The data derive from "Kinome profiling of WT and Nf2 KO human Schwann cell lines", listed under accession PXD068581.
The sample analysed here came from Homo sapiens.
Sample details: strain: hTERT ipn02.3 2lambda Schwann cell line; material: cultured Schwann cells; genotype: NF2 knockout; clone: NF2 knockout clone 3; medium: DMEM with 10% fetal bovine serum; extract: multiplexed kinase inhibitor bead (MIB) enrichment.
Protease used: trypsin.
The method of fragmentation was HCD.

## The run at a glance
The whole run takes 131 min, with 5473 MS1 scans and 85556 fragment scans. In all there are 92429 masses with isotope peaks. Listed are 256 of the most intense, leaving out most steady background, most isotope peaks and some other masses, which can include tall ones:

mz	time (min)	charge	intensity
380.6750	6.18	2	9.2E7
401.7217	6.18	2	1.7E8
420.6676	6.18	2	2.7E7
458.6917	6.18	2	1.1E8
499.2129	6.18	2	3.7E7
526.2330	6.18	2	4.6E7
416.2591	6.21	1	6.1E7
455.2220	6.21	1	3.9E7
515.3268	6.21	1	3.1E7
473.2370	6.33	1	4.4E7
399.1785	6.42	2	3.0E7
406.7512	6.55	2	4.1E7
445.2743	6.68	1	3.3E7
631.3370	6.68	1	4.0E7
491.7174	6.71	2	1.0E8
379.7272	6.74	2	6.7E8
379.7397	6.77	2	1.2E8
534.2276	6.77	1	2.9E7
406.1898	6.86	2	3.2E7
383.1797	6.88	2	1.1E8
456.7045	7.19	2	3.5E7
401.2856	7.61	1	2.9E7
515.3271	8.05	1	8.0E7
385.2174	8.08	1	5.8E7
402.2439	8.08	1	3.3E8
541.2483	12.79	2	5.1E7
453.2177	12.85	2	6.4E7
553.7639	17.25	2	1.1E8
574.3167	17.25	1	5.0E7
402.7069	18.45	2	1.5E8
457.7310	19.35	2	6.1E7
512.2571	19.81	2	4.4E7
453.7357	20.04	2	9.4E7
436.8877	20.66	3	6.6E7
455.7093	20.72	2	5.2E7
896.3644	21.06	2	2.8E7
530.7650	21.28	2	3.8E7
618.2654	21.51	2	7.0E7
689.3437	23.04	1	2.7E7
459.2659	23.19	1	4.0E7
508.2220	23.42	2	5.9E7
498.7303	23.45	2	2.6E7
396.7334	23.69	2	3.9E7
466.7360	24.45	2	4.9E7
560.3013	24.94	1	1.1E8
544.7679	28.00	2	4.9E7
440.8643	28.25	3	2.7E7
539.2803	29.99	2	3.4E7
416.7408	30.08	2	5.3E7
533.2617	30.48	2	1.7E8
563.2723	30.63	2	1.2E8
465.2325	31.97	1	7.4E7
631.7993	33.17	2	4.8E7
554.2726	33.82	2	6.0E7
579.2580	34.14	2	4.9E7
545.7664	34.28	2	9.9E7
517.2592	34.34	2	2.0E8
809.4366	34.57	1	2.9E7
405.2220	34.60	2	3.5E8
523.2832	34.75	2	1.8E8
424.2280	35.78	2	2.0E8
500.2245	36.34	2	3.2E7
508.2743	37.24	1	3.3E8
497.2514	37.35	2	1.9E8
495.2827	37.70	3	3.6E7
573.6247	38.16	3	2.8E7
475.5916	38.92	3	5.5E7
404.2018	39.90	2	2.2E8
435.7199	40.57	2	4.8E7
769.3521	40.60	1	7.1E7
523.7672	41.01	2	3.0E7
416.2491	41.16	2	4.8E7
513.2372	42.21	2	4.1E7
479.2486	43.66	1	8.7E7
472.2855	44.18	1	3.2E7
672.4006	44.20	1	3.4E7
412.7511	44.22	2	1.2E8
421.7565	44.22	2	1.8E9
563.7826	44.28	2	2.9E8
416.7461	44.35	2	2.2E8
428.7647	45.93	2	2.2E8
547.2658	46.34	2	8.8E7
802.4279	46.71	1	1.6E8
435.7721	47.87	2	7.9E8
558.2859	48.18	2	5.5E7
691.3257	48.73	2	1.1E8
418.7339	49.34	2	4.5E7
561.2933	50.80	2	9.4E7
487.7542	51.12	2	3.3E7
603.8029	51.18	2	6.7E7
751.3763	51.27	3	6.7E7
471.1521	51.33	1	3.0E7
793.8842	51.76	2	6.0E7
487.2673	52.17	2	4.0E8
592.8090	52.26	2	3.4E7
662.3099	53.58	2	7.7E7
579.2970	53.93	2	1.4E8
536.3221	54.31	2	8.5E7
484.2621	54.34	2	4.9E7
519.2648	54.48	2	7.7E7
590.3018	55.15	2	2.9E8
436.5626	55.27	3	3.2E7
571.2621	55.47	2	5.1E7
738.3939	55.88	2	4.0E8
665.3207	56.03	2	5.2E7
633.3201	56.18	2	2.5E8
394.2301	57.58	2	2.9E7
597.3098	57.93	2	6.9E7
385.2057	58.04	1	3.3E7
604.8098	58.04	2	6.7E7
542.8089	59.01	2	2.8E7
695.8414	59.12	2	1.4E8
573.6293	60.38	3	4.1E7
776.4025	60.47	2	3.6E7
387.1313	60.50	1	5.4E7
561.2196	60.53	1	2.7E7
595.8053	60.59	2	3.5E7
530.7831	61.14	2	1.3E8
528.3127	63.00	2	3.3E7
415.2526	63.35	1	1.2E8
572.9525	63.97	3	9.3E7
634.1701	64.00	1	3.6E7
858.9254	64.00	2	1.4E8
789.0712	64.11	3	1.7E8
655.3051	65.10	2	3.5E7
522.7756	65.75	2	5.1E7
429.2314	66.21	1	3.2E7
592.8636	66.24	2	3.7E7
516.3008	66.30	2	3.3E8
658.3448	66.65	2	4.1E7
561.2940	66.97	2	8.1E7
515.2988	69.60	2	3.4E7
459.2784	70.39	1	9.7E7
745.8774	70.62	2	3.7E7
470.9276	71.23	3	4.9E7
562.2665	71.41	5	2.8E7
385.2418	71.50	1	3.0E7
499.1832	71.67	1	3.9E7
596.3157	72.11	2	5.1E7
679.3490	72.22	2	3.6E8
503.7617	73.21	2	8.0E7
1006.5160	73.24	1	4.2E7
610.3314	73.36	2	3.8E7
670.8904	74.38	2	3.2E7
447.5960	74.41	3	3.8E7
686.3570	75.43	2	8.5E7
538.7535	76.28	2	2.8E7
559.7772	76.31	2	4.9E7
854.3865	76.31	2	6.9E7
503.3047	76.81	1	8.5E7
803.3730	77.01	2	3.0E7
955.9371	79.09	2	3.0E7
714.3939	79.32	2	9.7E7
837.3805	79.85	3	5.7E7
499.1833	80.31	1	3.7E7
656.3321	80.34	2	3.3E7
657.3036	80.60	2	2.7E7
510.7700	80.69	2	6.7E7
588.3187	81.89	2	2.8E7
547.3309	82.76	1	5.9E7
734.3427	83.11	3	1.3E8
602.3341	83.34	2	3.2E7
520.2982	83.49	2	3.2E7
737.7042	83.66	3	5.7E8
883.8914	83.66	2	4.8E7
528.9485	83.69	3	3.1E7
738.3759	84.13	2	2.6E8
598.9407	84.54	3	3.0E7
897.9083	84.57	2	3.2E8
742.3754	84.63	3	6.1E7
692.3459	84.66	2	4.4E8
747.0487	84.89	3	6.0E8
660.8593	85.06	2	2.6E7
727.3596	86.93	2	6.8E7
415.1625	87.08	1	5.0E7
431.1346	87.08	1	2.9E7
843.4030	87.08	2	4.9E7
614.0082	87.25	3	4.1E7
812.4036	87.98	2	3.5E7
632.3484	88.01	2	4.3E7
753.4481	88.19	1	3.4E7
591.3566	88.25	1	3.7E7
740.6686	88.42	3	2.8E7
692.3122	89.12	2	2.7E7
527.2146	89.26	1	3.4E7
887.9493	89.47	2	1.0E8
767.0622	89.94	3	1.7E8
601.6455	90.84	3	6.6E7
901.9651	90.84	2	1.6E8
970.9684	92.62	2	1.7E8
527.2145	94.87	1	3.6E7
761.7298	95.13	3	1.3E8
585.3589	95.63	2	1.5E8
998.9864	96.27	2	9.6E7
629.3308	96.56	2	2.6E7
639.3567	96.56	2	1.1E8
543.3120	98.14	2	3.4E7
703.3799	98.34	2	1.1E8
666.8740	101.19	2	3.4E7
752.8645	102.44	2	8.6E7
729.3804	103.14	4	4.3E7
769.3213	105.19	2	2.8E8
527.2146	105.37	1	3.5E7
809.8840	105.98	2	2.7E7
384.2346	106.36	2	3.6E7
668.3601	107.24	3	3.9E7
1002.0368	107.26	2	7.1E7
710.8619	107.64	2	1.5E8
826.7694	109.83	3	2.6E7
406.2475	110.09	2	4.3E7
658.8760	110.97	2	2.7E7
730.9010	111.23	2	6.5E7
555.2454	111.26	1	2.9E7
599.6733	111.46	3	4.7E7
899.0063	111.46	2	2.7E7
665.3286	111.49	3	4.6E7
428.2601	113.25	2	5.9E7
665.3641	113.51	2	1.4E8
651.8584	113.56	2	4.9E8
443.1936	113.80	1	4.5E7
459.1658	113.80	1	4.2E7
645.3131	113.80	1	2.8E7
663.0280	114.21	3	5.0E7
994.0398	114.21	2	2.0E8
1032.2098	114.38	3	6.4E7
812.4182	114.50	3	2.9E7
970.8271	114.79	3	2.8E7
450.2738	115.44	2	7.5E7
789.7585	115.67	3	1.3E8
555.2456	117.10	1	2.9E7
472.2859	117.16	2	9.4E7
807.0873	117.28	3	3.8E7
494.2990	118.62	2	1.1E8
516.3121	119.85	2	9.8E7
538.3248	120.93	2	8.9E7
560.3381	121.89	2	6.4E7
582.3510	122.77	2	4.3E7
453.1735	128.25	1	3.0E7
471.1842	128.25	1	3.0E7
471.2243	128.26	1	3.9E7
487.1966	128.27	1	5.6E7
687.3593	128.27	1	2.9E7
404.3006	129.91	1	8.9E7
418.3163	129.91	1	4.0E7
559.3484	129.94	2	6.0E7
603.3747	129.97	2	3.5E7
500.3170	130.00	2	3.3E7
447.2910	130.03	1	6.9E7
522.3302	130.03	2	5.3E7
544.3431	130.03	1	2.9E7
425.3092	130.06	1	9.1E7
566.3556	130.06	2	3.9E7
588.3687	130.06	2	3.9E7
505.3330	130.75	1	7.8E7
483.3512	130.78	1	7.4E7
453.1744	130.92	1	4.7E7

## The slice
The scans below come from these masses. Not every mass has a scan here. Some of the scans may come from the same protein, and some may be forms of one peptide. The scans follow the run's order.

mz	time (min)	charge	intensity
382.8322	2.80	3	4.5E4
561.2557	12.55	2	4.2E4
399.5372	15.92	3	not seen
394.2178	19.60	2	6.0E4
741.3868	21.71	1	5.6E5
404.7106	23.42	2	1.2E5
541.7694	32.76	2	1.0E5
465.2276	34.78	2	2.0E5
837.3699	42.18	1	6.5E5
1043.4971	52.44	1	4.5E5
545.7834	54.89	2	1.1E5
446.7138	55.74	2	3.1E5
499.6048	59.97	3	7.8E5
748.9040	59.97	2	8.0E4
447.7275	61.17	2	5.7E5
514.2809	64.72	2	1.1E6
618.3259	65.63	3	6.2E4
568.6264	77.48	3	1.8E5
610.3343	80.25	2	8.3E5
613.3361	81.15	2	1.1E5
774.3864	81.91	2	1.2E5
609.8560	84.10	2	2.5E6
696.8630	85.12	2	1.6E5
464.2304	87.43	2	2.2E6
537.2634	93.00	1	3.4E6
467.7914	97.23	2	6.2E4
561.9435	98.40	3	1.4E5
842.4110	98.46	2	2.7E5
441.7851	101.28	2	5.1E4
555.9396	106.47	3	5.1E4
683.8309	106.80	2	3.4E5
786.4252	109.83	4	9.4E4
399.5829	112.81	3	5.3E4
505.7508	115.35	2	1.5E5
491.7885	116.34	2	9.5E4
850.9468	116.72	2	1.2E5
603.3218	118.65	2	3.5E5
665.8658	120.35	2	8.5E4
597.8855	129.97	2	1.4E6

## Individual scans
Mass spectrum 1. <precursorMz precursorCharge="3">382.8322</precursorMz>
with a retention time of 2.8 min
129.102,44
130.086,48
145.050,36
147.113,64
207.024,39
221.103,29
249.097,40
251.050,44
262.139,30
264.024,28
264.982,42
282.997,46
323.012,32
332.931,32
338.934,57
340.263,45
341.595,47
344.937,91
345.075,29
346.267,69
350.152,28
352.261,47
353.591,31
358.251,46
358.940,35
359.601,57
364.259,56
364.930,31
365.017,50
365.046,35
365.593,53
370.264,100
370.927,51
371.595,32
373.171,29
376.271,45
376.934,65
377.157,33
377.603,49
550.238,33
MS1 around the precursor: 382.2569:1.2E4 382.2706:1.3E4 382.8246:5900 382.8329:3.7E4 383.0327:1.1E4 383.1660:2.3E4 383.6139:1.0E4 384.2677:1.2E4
Ions assigned: 129.102 [y1-18]; 130.086 [y1-17]; 147.113 [y1]; 249.097 [b2-17]; 262.139 [y2]; 373.171 [y3-18]; 377.157 [y6^2]
Candidate sequences:
- QHQNTM(+15.99)EDK (strong)

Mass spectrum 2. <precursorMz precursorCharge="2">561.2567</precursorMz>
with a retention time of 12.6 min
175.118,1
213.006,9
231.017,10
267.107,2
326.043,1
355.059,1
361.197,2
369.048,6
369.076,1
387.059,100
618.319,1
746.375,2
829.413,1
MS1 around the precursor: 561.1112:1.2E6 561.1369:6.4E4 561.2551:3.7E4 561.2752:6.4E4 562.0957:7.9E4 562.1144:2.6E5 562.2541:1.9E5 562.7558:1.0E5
Ions assigned: 175.118 [y1]
Candidate sequences:
- LTQTDTGDDR (weak)

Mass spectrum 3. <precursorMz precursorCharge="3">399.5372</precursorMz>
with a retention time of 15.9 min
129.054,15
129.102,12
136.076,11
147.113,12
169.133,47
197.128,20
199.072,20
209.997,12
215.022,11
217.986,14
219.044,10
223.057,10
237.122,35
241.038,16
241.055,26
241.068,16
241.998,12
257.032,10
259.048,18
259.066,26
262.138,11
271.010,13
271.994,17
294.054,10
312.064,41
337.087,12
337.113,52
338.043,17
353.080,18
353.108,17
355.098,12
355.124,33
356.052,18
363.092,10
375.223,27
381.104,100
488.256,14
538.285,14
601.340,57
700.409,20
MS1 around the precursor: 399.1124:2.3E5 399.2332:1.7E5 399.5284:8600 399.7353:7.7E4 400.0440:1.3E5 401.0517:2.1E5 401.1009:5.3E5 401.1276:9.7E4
Ions assigned: 129.102 [y1-18]; 136.076 [immonium Y]; 147.113 [y1]; 375.223 [y3]; 538.285 [y4]
Candidate sequences:
- KHYETYVEK (strong)

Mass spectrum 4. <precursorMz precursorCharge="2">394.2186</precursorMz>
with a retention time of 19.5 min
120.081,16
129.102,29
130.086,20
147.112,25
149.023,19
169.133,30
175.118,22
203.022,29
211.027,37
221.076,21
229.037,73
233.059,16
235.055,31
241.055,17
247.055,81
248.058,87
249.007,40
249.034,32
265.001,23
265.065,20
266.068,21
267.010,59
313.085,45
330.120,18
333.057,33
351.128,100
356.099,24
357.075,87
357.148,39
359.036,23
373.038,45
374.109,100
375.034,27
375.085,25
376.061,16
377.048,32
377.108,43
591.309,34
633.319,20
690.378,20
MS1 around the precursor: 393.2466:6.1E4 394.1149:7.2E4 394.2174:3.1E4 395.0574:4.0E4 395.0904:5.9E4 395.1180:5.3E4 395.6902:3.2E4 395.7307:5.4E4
Ions assigned: 169.133 [a2]; 175.118 [y1]; 591.309 [y5]; 690.378 [y6]
Candidate sequences:
- PVDLSTR (very weak)
- PVDSTLR (very weak)

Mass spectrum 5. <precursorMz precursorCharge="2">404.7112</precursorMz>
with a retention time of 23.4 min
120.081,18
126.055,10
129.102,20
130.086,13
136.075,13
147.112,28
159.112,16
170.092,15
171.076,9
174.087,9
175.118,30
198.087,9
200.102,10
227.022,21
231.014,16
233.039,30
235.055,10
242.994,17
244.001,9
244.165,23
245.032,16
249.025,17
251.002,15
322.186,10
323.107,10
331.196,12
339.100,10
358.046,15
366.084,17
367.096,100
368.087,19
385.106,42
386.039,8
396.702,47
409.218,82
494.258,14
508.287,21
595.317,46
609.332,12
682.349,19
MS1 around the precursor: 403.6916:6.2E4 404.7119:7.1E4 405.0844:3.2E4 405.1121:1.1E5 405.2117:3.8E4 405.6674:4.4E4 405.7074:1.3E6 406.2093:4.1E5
Ions assigned: 129.102 [y1-18]; 130.086 [y1-17]; 136.075 [immonium Y]; 147.112 [y1]; 174.087 [a2]; 244.165 [y2]; 331.196 [y3]; 494.258 [y4]
Candidate sequences:
- NSLYSPK (moderate)

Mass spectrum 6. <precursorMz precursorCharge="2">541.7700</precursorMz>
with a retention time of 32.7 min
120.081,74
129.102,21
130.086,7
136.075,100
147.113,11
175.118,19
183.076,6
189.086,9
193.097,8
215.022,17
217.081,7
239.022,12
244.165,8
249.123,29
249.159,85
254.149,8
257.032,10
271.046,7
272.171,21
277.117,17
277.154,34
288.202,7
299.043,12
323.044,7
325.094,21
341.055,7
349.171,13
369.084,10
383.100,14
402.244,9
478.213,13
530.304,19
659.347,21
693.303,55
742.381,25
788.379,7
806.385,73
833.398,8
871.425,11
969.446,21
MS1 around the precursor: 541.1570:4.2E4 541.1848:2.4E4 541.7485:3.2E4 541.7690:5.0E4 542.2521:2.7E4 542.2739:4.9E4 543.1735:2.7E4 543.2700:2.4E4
Ions assigned: 129.102 [y1-18]; 130.086 [y1-17]; 136.075 [immonium Y]; 147.113 [y1]; 189.086 [internal ES-28]; 217.081 [internal ES]; 249.159 [a2]; 277.154 [b2]; 349.171 [y3]; 478.213 [y4]; 693.303 [y6]; 788.379 [y7-18]; 806.385 [y7]; 969.446 [y8]
Candidate sequences:
- LYISQESDK (very strong)

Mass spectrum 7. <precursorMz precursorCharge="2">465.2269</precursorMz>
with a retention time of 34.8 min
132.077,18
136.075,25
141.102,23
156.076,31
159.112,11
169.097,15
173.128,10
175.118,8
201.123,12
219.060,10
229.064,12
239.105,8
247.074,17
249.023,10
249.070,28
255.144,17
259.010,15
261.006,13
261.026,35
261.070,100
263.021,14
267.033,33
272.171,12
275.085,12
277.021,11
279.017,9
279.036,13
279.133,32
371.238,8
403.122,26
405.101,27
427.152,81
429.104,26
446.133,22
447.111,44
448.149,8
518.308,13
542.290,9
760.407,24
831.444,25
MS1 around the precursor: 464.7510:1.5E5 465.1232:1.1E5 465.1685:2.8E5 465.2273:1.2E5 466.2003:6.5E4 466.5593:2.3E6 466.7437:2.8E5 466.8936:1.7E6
Ions assigned: 156.076 [y1]; 255.144 [y2]; 275.085 [b2]; 542.290 [y5]
Candidate sequences:
- NC(+57.02)ISTVVH (moderate)

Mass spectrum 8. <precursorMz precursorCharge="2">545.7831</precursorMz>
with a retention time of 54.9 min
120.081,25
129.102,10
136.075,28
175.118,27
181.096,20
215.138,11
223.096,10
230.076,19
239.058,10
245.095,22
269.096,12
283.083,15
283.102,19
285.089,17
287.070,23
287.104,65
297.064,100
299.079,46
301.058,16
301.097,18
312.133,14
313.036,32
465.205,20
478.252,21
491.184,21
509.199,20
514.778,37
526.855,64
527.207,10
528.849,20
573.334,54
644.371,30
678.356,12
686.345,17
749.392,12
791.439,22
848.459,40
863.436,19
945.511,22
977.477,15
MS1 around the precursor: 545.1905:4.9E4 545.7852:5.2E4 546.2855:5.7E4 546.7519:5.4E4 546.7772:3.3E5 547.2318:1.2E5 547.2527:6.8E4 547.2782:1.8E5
Ions assigned: 120.081 [immonium F]; 175.118 [y1]; 678.356 [y5]; 749.392 [y6]; 863.436 [y7]; 977.477 [y8]
Candidate sequences:
- INNAENLFR (strong)

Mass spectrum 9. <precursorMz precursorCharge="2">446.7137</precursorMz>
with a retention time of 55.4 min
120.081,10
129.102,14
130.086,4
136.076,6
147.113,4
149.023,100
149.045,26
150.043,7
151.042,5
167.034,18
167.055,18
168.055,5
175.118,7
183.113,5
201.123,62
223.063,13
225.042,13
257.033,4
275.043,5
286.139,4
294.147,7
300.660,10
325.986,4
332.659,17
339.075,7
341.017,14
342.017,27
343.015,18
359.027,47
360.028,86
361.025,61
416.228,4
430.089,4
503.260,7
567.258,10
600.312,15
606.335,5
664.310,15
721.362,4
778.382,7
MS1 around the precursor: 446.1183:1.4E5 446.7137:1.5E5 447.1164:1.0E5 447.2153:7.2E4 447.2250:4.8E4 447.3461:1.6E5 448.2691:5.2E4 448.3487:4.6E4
Ions assigned: 129.102 [y1-18]; 130.086 [y1-17]; 147.113 [y1]; 201.123 [a2]; 294.147 [y2]; 300.660 [y5-64^2]; 332.659 [y5^2]; 416.228 [y3-64]; 503.260 [y4-64]; 567.258 [y4]; 600.312 [y5-64]; 664.310 [y5]
Candidate sequences:
- DLPSWM(+15.99)K (very strong)
Probably mixed in: IGDLFNGR, charge 2, m/z 446.24; its peaks: 175.118 [y1]; 286.139 [b3]; 606.335 [y5]; 721.362 [y6]; 778.382 [y7]

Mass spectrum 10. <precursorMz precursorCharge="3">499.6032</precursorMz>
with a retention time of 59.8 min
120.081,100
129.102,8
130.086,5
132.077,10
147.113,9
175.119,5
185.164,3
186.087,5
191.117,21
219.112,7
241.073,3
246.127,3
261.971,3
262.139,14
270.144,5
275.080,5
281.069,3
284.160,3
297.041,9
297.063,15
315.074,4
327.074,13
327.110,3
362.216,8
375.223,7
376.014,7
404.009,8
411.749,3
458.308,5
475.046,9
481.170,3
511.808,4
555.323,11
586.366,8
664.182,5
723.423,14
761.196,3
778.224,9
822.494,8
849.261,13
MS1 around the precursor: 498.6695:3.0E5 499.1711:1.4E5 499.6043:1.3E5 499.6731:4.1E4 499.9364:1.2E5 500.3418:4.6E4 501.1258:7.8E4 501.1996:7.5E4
Ions assigned: 175.119 [y1]; 275.080 [b2]; 362.216 [y6^2]; 411.749 [y7^2]; 458.308 [y4]; 511.808 [y9^2]; 555.323 [y10^2]; 586.366 [y5]; 723.423 [y6]; 822.494 [y7]
Candidate sequences:
- NC(+57.02)ISTVVHQGLIR (very strong)

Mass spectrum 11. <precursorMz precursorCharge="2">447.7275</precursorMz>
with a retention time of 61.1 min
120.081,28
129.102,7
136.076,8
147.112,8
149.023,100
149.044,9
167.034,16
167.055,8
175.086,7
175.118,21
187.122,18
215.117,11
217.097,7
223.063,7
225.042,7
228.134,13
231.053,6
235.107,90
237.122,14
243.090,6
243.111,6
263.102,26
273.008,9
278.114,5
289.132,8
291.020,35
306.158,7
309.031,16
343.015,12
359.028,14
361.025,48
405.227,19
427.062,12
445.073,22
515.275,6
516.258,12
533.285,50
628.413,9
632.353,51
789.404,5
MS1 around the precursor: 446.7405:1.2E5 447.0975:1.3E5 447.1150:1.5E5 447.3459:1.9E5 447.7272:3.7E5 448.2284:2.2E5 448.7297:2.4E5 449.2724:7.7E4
Ions assigned: 120.081 [immonium F]; 175.118 [y1]; 228.134 [internal VQ]; 235.107 [a2]; 263.102 [b2]; 289.132 [y2-17]; 306.158 [y2]; 405.227 [y3]; 515.275 [y4-18]; 516.258 [y4-17]; 533.285 [y4]; 632.353 [y5]
Candidate sequences:
- DFVQVMR (very strong)

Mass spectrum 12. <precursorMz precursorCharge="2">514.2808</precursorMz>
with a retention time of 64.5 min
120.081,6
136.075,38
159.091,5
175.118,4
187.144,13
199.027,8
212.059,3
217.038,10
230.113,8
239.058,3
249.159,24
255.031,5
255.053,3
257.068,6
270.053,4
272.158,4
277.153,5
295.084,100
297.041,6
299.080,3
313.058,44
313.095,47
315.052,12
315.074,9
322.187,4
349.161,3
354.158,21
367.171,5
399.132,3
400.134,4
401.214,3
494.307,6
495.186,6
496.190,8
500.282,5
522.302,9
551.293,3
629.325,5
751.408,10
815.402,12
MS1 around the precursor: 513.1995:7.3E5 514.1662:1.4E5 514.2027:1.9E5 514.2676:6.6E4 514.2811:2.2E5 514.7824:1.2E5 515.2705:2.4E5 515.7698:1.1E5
Ions assigned: 136.075 [immonium Y]; 230.113 [y2]; 249.159 [a2]; 277.153 [b2]; 349.161 [y3-18]; 367.171 [y3]; 551.293 [y5]; 751.408 [y7]
Candidate sequences:
- LYSLALHPN (weak)

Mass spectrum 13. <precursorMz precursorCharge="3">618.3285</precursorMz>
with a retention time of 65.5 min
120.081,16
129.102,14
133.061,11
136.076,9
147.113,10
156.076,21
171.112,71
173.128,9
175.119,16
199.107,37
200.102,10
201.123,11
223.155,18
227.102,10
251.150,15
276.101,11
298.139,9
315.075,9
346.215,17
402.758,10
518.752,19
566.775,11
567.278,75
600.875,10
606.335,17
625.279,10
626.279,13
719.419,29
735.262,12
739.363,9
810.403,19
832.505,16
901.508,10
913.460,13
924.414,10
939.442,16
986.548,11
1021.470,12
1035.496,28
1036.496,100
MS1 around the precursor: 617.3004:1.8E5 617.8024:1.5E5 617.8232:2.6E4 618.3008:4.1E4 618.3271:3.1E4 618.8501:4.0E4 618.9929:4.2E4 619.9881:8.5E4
Ions assigned: 156.076 [y1]; 606.335 [b6]; 719.419 [b7]; 832.505 [b8]; 924.414 [y8]; 1021.470 [y9]
Candidate sequences:
- AGLLHNILPSQSTDLHH (strong)

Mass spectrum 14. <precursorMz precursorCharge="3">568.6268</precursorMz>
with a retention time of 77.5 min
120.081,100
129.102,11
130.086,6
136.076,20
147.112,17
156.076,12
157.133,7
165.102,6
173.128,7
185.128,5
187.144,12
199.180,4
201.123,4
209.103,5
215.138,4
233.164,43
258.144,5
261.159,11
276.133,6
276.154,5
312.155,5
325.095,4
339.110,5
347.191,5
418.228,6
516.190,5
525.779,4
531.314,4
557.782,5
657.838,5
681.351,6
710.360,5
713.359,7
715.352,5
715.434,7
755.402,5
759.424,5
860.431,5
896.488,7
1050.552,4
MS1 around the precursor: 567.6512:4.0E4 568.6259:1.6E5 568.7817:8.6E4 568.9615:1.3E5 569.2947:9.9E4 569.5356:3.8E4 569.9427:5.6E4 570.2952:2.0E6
Ions assigned: 120.081 [immonium F]; 129.102 [y1-18]; 130.086 [y1-17]; 147.112 [y1]; 157.133 [internal IA-28]; 173.128 [internal SI-28]; 185.128 [internal IA]; 201.123 [internal SI]; 233.164 [a2]; 258.144 [y2-18]; 261.159 [b2]; 276.154 [y2]; 347.191 [y3]; 418.228 [y4]; 525.779 [y10-64^2]; 531.314 [y5]; 557.782 [y10^2]; 657.838 [y12^2]; 713.359 [y13-18^2]; 759.424 [y7]; 896.488 [y8]; 1050.552 [y10-64]
Candidate sequences:
- FLESIAM(+15.99)HDIIAAEK (very strong)

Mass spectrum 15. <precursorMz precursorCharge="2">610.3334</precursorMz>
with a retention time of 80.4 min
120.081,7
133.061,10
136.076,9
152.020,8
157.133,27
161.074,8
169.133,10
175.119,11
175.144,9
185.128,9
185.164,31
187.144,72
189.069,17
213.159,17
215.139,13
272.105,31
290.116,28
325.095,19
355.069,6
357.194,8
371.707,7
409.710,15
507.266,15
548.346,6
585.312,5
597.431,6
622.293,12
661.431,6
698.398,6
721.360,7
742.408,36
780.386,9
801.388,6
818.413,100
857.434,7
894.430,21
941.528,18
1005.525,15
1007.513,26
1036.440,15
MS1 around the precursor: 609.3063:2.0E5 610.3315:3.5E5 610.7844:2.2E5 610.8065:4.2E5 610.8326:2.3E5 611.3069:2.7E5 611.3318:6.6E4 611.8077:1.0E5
Ions assigned: 120.081 [immonium F]; 175.119 [y1]; 185.164 [a2]; 213.159 [b2]; 780.386 [y6]; 894.430 [y7]; 1007.513 [y8]
Candidate sequences:
- LVINTEEVFR (moderate)

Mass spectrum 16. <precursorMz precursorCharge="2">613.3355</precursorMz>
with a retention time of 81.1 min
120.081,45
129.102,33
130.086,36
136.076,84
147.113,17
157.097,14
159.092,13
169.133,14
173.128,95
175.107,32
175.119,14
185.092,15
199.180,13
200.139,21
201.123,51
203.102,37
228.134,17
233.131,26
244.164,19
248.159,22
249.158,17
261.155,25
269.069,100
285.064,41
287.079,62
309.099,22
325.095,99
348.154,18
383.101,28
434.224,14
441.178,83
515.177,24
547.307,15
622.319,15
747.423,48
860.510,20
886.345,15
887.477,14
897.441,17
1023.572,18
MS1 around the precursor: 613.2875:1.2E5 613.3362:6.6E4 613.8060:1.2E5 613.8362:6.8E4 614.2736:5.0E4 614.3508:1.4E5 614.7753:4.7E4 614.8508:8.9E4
Ions assigned: 129.102 [y1-18]; 130.086 [y1-17]; 136.076 [immonium Y]; 147.113 [y1]; 175.107 [a2]; 185.092 [b2-18]; 203.102 [b2]; 248.159 [y2]; 348.154 [b3-18]; 434.224 [y4]; 547.307 [y5]; 747.423 [y7]; 860.510 [y8]; 1023.572 [y9]
Candidate sequences:
- TTYISLLADTK (very strong)

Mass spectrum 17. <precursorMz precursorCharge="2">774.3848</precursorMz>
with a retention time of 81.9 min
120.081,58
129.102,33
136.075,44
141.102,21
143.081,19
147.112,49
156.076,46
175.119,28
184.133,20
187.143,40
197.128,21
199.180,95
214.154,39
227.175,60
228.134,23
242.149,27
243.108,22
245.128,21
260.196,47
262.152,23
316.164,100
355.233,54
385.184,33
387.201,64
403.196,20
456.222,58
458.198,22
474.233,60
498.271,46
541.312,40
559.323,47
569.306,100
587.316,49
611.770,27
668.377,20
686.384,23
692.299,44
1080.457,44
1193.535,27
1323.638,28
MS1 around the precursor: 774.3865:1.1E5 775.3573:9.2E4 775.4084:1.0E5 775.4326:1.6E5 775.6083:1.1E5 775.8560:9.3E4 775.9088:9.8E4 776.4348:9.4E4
Ions assigned: 120.081 [immonium F]; 156.076 [y1]; 199.180 [a2]; 227.175 [b2]; 243.108 [y2]; 355.233 [b3]; 458.198 [y4]; 692.299 [y6]; 1080.457 [y10]; 1193.535 [y11]
Candidate sequences:
- ILQIDSSVSFNTSH (very strong)

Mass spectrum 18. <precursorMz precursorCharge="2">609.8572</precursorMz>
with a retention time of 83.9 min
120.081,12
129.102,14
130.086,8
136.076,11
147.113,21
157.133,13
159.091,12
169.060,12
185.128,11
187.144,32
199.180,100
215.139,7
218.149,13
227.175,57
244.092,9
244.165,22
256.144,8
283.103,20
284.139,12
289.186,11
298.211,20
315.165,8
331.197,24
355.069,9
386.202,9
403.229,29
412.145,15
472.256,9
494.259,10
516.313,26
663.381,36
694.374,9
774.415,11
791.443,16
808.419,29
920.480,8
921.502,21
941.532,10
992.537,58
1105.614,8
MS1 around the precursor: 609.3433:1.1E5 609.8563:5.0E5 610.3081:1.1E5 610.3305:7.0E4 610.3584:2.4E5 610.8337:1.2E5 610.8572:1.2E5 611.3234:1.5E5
Ions assigned: 129.102 [y1-18]; 130.086 [y1-17]; 136.076 [immonium Y]; 147.113 [y1]; 157.133 [internal LA-28]; 185.128 [internal LA]; 199.180 [a2]; 227.175 [b2]; 244.165 [y2]; 298.211 [b3]; 315.165 [internal LNS]; 331.197 [y3]; 386.202 [internal ALNS]; 494.259 [y4]; 694.374 [y6]; 808.419 [y7]; 921.502 [y8]; 992.537 [y9]; 1105.614 [y10]
Candidate sequences:
- LLALNSLYSPK (very strong)

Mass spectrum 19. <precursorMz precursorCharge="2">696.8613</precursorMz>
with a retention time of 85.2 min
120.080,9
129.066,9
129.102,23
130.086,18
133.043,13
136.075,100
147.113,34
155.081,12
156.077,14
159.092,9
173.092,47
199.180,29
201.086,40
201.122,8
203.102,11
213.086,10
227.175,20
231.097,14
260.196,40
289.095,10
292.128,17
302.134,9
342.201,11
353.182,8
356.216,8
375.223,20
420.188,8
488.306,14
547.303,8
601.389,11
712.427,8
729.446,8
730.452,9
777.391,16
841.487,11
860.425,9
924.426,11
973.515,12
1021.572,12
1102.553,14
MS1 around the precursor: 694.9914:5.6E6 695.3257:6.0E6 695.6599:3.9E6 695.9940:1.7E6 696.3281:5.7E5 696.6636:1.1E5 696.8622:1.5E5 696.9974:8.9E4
Ions assigned: 133.043 [immonium C(cam)]; 199.180 [a2]; 227.175 [b2]; 356.216 [b3]; 547.303 [y4]; 777.391 [y6]; 860.425 [y7-64]; 924.426 [y7]; 973.515 [y8-64]; 1102.553 [y9-64]
Candidate sequences:
- LLELM(+15.99)TEVLC(+57.02)R (moderate)

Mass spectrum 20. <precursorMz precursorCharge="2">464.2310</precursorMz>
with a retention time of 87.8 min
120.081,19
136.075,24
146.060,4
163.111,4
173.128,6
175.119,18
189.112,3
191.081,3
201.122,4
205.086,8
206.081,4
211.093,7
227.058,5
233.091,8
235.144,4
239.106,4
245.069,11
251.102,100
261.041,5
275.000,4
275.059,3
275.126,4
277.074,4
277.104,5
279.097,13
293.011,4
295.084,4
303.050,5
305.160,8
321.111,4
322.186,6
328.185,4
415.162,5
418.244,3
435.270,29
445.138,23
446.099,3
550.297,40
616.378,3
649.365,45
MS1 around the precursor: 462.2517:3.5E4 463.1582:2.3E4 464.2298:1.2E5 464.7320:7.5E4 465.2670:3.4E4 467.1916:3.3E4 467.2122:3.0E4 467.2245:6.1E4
Ions assigned: 120.081 [immonium F]; 136.075 [immonium Y]; 175.119 [y1]; 251.102 [a2]; 279.097 [b2]; 305.160 [y2-17]; 322.186 [y2]; 328.185 [internal VDL]; 418.244 [y3-17]; 435.270 [y3]; 550.297 [y4]; 649.365 [y5]
Candidate sequences:
- DYVDLFR (very strong)

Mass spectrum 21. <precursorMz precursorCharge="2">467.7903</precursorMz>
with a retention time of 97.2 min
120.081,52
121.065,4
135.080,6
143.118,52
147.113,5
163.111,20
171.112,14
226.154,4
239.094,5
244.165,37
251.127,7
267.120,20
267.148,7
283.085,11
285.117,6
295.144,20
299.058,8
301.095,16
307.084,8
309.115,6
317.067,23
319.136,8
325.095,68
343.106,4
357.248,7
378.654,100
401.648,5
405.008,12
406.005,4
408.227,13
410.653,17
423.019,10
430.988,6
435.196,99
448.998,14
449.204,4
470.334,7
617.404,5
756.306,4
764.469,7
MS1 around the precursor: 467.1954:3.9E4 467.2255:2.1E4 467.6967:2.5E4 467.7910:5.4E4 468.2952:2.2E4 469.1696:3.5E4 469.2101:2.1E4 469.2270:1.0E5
Ions assigned: 120.081 [immonium F]; 143.118 [a2]; 147.113 [y1]; 171.112 [b2]; 226.154 [y2-18]; 244.165 [y2]; 357.248 [y3]; 408.227 [internal FFL]; 470.334 [y4]; 617.404 [y5]; 764.469 [y6]
Candidate sequences:
- AVFFLLPK (strong)

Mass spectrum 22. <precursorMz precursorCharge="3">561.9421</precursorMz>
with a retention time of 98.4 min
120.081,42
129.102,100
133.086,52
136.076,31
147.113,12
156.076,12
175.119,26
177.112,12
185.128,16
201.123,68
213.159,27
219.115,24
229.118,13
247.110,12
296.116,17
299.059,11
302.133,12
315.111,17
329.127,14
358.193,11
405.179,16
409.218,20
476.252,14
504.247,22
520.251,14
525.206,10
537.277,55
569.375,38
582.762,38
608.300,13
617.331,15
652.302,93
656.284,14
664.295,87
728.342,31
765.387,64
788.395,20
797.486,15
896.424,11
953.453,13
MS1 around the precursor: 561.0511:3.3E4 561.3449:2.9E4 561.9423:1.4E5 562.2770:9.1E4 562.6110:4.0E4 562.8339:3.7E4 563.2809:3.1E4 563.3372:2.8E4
Ions assigned: 120.081 [immonium F]; 175.119 [y1]; 219.115 [a2]; 247.110 [b2]; 405.179 [b4]; 409.218 [y3]; 476.252 [a5]; 504.247 [b5]; 520.251 [y4-17]; 537.277 [y4]; 617.331 [b6]; 652.302 [y5]; 765.387 [y6]; 788.395 [b8]; 896.424 [y7]; 953.453 [y8]
Candidate sequences:
- M(+15.99)VSAVLNGMLDQSFR (very strong)

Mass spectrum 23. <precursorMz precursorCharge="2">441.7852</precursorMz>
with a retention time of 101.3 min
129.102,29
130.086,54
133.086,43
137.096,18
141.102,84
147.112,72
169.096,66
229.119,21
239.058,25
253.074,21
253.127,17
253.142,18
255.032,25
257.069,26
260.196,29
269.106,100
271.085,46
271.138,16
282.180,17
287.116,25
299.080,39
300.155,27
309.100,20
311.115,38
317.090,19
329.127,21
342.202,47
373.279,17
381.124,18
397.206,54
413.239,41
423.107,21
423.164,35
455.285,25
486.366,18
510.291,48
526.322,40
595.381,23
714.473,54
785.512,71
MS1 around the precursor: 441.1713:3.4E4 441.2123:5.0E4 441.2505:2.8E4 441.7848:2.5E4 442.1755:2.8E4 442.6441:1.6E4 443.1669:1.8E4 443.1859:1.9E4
Ions assigned: 129.102 [y1-18]; 130.086 [y1-17]; 141.102 [a2]; 147.112 [y1]; 169.096 [b2]; 229.119 [internal LD]; 260.196 [y2]; 282.180 [b3]; 300.155 [internal ALD]; 342.202 [internal LDL]; 373.279 [y3]; 397.206 [b4]; 413.239 [internal ALDL]; 455.285 [internal LDLL]; 486.366 [y4]; 510.291 [b5]; 714.473 [y6]; 785.512 [y7]
Candidate sequences:
- PALDLLIK (very strong)

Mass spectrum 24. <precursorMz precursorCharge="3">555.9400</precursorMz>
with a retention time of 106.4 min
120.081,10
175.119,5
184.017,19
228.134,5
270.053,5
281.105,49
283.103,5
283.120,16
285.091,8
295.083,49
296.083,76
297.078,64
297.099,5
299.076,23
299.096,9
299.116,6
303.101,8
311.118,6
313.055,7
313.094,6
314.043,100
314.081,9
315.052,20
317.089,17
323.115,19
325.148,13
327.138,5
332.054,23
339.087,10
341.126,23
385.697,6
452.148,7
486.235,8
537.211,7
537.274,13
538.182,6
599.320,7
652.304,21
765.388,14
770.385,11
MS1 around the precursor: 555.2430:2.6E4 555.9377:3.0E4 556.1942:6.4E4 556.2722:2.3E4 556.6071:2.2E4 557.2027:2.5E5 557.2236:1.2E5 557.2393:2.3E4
Ions assigned: 120.081 [immonium F]; 175.119 [y1]; 486.235 [b5]; 537.274 [y4]; 599.320 [b6]; 652.304 [y5]; 765.388 [y6]; 770.385 [b8]
Candidate sequences:
- M(+15.99)VS(-18.01)AVLNGMLDQSFR (very weak)

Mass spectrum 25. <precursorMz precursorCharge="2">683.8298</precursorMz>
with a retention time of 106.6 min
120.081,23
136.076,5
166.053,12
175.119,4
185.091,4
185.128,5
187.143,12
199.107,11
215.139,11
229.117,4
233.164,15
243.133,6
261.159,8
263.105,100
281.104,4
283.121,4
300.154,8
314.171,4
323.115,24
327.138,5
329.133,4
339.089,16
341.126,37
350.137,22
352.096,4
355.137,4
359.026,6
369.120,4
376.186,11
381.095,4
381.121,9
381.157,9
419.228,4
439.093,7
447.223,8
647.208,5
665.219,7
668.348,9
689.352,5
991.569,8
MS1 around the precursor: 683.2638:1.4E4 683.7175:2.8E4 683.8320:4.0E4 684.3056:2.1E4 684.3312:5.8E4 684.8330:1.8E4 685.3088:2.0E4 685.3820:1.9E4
Ions assigned: 120.081 [immonium F]; 166.053 [y1]; 185.091 [internal SP]; 185.128 [internal AL]; 199.107 [y2-64]; 215.139 [internal LE-28]; 229.117 [internal LD]; 233.164 [a2]; 243.133 [internal LE]; 261.159 [b2]; 263.105 [y2]; 300.154 [internal LDA]; 314.171 [internal ALE]; 350.137 [y3]; 376.186 [b3]; 419.228 [a4]; 447.223 [b4]; 689.352 [b6]
Candidate sequences:
- FLDALELSQSPM(+15.99) (very strong)

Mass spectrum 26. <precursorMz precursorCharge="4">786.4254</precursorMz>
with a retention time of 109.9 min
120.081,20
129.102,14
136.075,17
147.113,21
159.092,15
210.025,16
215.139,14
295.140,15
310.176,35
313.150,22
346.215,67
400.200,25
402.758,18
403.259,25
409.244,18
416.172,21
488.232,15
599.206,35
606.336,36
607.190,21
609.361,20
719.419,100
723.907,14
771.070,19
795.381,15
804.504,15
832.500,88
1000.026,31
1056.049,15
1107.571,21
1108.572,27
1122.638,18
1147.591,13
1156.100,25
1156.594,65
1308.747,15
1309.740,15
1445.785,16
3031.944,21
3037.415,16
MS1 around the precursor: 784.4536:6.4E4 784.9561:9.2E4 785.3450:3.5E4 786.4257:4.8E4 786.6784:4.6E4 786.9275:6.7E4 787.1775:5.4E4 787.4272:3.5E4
Relative to scan 13, this peptide measures about 1289.71 Da heavier. The peaks in common include that scan's b6, b7 and b8.
Ions assigned: 129.102 [y1-18]; 136.075 [immonium Y]; 147.113 [y1]; 295.140 [internal PSQ-18]; 310.176 [y2]; 313.150 [internal PSQ]; 409.244 [y3]; 606.336 [b6]; 609.361 [y5]; 719.419 [b7]; 771.070 [y21^3]; 804.504 [a8]; 832.500 [b8]; 1000.026 [y18^2]; 1107.571 [y20^2]; 1122.638 [y10]; 1147.591 [y21-17^2]; 1156.100 [y21^2]; 1156.594 [y21^2+i]; 1308.747 [y12]; 1309.740 [y12+i]
Candidate sequences:
- AGLLHNILPSQSTDLHHSVGTELLSLVYK (strong)

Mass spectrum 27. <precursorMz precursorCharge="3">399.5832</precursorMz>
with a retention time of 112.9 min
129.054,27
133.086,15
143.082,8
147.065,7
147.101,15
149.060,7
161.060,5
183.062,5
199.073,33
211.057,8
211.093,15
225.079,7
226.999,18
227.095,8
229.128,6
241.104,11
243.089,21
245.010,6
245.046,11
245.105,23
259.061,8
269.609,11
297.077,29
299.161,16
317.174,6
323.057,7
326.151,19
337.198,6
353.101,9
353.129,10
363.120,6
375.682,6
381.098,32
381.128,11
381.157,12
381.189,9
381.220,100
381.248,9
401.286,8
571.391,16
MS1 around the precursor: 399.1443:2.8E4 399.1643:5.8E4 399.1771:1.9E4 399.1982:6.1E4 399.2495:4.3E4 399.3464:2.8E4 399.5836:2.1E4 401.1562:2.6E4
Ions assigned: 143.082 [b2]; 401.286 [y3]; 571.391 [y5]
Candidate sequences:
- AAAAEVLGLILR (weak)

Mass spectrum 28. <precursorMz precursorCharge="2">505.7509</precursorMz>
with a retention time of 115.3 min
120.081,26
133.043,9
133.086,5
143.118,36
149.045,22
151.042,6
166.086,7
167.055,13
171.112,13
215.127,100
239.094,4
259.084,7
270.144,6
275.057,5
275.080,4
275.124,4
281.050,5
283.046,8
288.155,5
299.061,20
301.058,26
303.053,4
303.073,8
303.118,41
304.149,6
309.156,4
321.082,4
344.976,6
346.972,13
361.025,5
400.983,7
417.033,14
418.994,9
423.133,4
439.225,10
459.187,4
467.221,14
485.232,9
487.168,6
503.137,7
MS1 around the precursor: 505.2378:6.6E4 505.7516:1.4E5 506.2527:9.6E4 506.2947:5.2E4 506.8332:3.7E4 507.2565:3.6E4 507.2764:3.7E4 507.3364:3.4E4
Ions assigned: 120.081 [immonium F]; 133.043 [immonium C(cam)]; 143.118 [a2]; 166.086 [y1]; 171.112 [b2]; 423.133 [y3-17]
Candidate sequences:
- GLSSLLC(+57.02)NF (very weak)

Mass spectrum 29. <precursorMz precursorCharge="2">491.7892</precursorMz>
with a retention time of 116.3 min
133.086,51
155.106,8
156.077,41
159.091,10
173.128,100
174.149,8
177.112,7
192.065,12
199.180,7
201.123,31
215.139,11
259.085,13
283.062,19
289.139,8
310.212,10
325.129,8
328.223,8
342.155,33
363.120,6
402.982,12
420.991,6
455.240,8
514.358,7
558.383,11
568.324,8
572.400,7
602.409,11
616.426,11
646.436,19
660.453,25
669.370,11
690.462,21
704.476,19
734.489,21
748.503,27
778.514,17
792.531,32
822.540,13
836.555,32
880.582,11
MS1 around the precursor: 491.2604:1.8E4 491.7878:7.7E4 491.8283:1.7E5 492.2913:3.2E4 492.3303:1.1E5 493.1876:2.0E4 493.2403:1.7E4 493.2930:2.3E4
Ions assigned: 156.077 [y1]; 159.091 [immonium W]; 173.128 [a2]; 201.123 [b2]; 310.212 [internal LLT-18]; 328.223 [internal LLT]; 342.155 [y2]; 455.240 [y3]; 568.324 [y4]; 669.370 [y5]
Candidate sequences:
- SLLTLLWH (very strong)

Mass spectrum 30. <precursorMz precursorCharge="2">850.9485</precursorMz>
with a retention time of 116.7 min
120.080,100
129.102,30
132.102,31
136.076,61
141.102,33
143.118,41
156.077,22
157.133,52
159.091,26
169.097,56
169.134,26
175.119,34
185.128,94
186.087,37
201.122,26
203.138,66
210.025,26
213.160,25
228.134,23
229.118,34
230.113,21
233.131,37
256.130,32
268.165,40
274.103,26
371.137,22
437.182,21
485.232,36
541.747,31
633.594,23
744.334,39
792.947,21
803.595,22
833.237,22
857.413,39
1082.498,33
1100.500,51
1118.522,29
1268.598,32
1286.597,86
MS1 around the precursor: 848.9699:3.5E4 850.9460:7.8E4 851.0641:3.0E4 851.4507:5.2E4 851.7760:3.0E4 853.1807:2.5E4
Ions assigned: 132.102 [y1]; 143.118 [a2]; 185.128 [y2-18]; 203.138 [y2]; 228.134 [b3]; 256.130 [internal SPA]; 268.165 [internal PAV]; 485.232 [b5]; 744.334 [b7]; 857.413 [b8]; 1100.500 [b11-18]; 1118.522 [b11]; 1268.598 [b13-18]; 1286.597 [b13]
Candidate sequences:
- GLGQEC(+57.02)VLSSSPAVLAL (very strong)

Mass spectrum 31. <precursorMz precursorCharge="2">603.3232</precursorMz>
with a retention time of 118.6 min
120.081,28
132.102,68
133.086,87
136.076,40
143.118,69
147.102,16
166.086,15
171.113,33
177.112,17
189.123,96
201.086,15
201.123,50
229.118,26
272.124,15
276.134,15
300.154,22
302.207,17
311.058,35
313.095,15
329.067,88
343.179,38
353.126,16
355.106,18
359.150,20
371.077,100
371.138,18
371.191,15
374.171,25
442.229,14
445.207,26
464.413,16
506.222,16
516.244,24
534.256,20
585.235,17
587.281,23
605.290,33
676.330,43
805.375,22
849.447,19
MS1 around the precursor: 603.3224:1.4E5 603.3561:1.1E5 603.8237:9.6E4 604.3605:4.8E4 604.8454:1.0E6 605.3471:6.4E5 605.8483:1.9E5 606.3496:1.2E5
Ions assigned: 132.102 [y1]; 136.076 [immonium Y]; 171.113 [y2-18]; 189.123 [y2]; 201.123 [a2]; 229.118 [b2]; 272.124 [internal AAE]; 300.154 [internal AEV]; 302.207 [y3]; 371.191 [internal AAEV]; 374.171 [b3-18]; 445.207 [b4-18]; 516.244 [b5-18]; 534.256 [b5]; 587.281 [b6-18]; 605.290 [b6]; 676.330 [b7]; 805.375 [b8]
Candidate sequences:
- EVYAAAAEVLGL (very strong)

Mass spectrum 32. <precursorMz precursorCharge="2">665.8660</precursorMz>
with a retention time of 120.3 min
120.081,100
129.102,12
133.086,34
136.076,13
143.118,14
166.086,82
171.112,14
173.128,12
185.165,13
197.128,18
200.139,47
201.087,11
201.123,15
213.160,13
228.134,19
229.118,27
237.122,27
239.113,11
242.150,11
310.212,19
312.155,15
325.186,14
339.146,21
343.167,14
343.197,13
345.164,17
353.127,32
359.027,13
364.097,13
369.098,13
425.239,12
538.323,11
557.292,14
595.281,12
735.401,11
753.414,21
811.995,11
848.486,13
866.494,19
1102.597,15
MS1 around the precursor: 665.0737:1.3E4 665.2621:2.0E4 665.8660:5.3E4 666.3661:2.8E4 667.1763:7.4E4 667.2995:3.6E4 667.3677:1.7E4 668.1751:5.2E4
Ions assigned: 120.081 [immonium F]; 166.086 [y1]; 237.122 [y2]; 242.150 [b3]; 310.212 [internal PVI]; 312.155 [internal VDP]; 325.186 [b4-18]; 343.197 [b4]; 425.239 [internal DPVI]; 538.323 [internal PVIVE]; 557.292 [b6]; 735.401 [b8-18]; 753.414 [b8]; 848.486 [b9-18]; 866.494 [b9]
Candidate sequences:
- AGLTVDPVIVEAF (very strong)

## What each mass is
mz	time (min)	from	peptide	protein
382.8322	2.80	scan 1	QHQNTM(+15.99)EDK	PRKDC
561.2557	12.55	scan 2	LTQTDTGDDR (only a guess)	PRKDC, if the peptide is right
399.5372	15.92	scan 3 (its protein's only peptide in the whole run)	KHYETYVEK	DNAH12 (rests on one peptide)
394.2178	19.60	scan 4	PVDLSTR (only a guess)	-
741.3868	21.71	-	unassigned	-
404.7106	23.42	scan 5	NSLYSPK (uncertain)	PRKDC, if the peptide is right
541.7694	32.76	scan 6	LYISQESDK	PI4KA
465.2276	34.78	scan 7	NC(+57.02)ISTVVH (uncertain)	PRKDC, if the peptide is right
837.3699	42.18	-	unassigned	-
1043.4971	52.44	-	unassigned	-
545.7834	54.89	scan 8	INNAENLFR	PRKDC
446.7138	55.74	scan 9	DLPSWM(+15.99)K	PRKDC
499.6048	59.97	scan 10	NC(+57.02)ISTVVHQGLIR	PRKDC
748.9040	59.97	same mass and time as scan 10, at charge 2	NC(+57.02)ISTVVHQGLIR	PRKDC
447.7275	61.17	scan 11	DFVQVMR	PRKDC
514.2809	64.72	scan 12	LYSLALHPN (uncertain)	PRKDC, if the peptide is right
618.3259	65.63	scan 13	AGLLHNILPSQSTDLHH	PRKDC
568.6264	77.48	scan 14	FLESIAM(+15.99)HDIIAAEK	PRKDC
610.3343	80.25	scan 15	LVINTEEVFR (uncertain)	PRKDC, if the peptide is right
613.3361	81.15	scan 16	TTYISLLADTK	PRKDC
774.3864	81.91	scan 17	ILQIDSSVSFNTSH	PRKDC
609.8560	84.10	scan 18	LLALNSLYSPK	PRKDC
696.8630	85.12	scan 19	LLELM(+15.99)TEVLC(+57.02)R (uncertain)	PRKDC, if the peptide is right
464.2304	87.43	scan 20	DYVDLFR	PRKDC
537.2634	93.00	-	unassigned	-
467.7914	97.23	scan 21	AVFFLLPK	PRKDC
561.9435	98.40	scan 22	M(+15.99)VSAVLNGMLDQSFR	PRKDC
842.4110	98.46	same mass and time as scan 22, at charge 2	M(+15.99)VSAVLNGMLDQSFR	PRKDC
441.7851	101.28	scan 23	PALDLLIK	PRKDC
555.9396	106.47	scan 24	M(+15.99)VS(-18.01)AVLNGMLDQSFR (only a guess)	PRKDC, if the peptide is right
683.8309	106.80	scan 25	FLDALELSQSPM(+15.99)	PRKDC
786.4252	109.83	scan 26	AGLLHNILPSQSTDLHHSVGTELLSLVYK	PRKDC
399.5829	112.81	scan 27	AAAAEVLGLILR (uncertain)	PRKDC, if the peptide is right
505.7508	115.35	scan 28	GLSSLLC(+57.02)NF (only a guess)	PRKDC, if the peptide is right
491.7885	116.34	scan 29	SLLTLLWH	PRKDC
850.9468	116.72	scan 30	GLGQEC(+57.02)VLSSSPAVLAL	PRKDC
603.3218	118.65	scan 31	EVYAAAAEVLGL	PRKDC
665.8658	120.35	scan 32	AGLTVDPVIVEAF	PI4KA
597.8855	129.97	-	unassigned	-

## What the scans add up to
- Scans 1, 8, 9, 10, 11, 13, 14, 16, 17, 18, 20, 21, 22, 23, 25, 26, 29, 30 and 31: 19 peptides of DNA-dependent protein kinase catalytic subunit (PRKDC, P78527). These scans cover residues 37-53, 126-133, 190-198, 477-489, 526-532, 1297-1311, 1461-1489, 1592-1606, 1652-1665, 1673-1683, 1746-1757, 1823-1830, 2121-2127, 2314-2325, 2351-2359, 2381-2388, 2419-2425 and 2539-2549 of its 4128 residues. Scans 2, 5, 7, 12, 15, 19, 24, 27 and 28 may belong here too.
- Scans 6 and 32: 2 peptides of Phosphatidylinositol 4-kinase alpha (PI4KA, P42356). These scans cover residues 579-591 and 599-607 of its 2102 residues.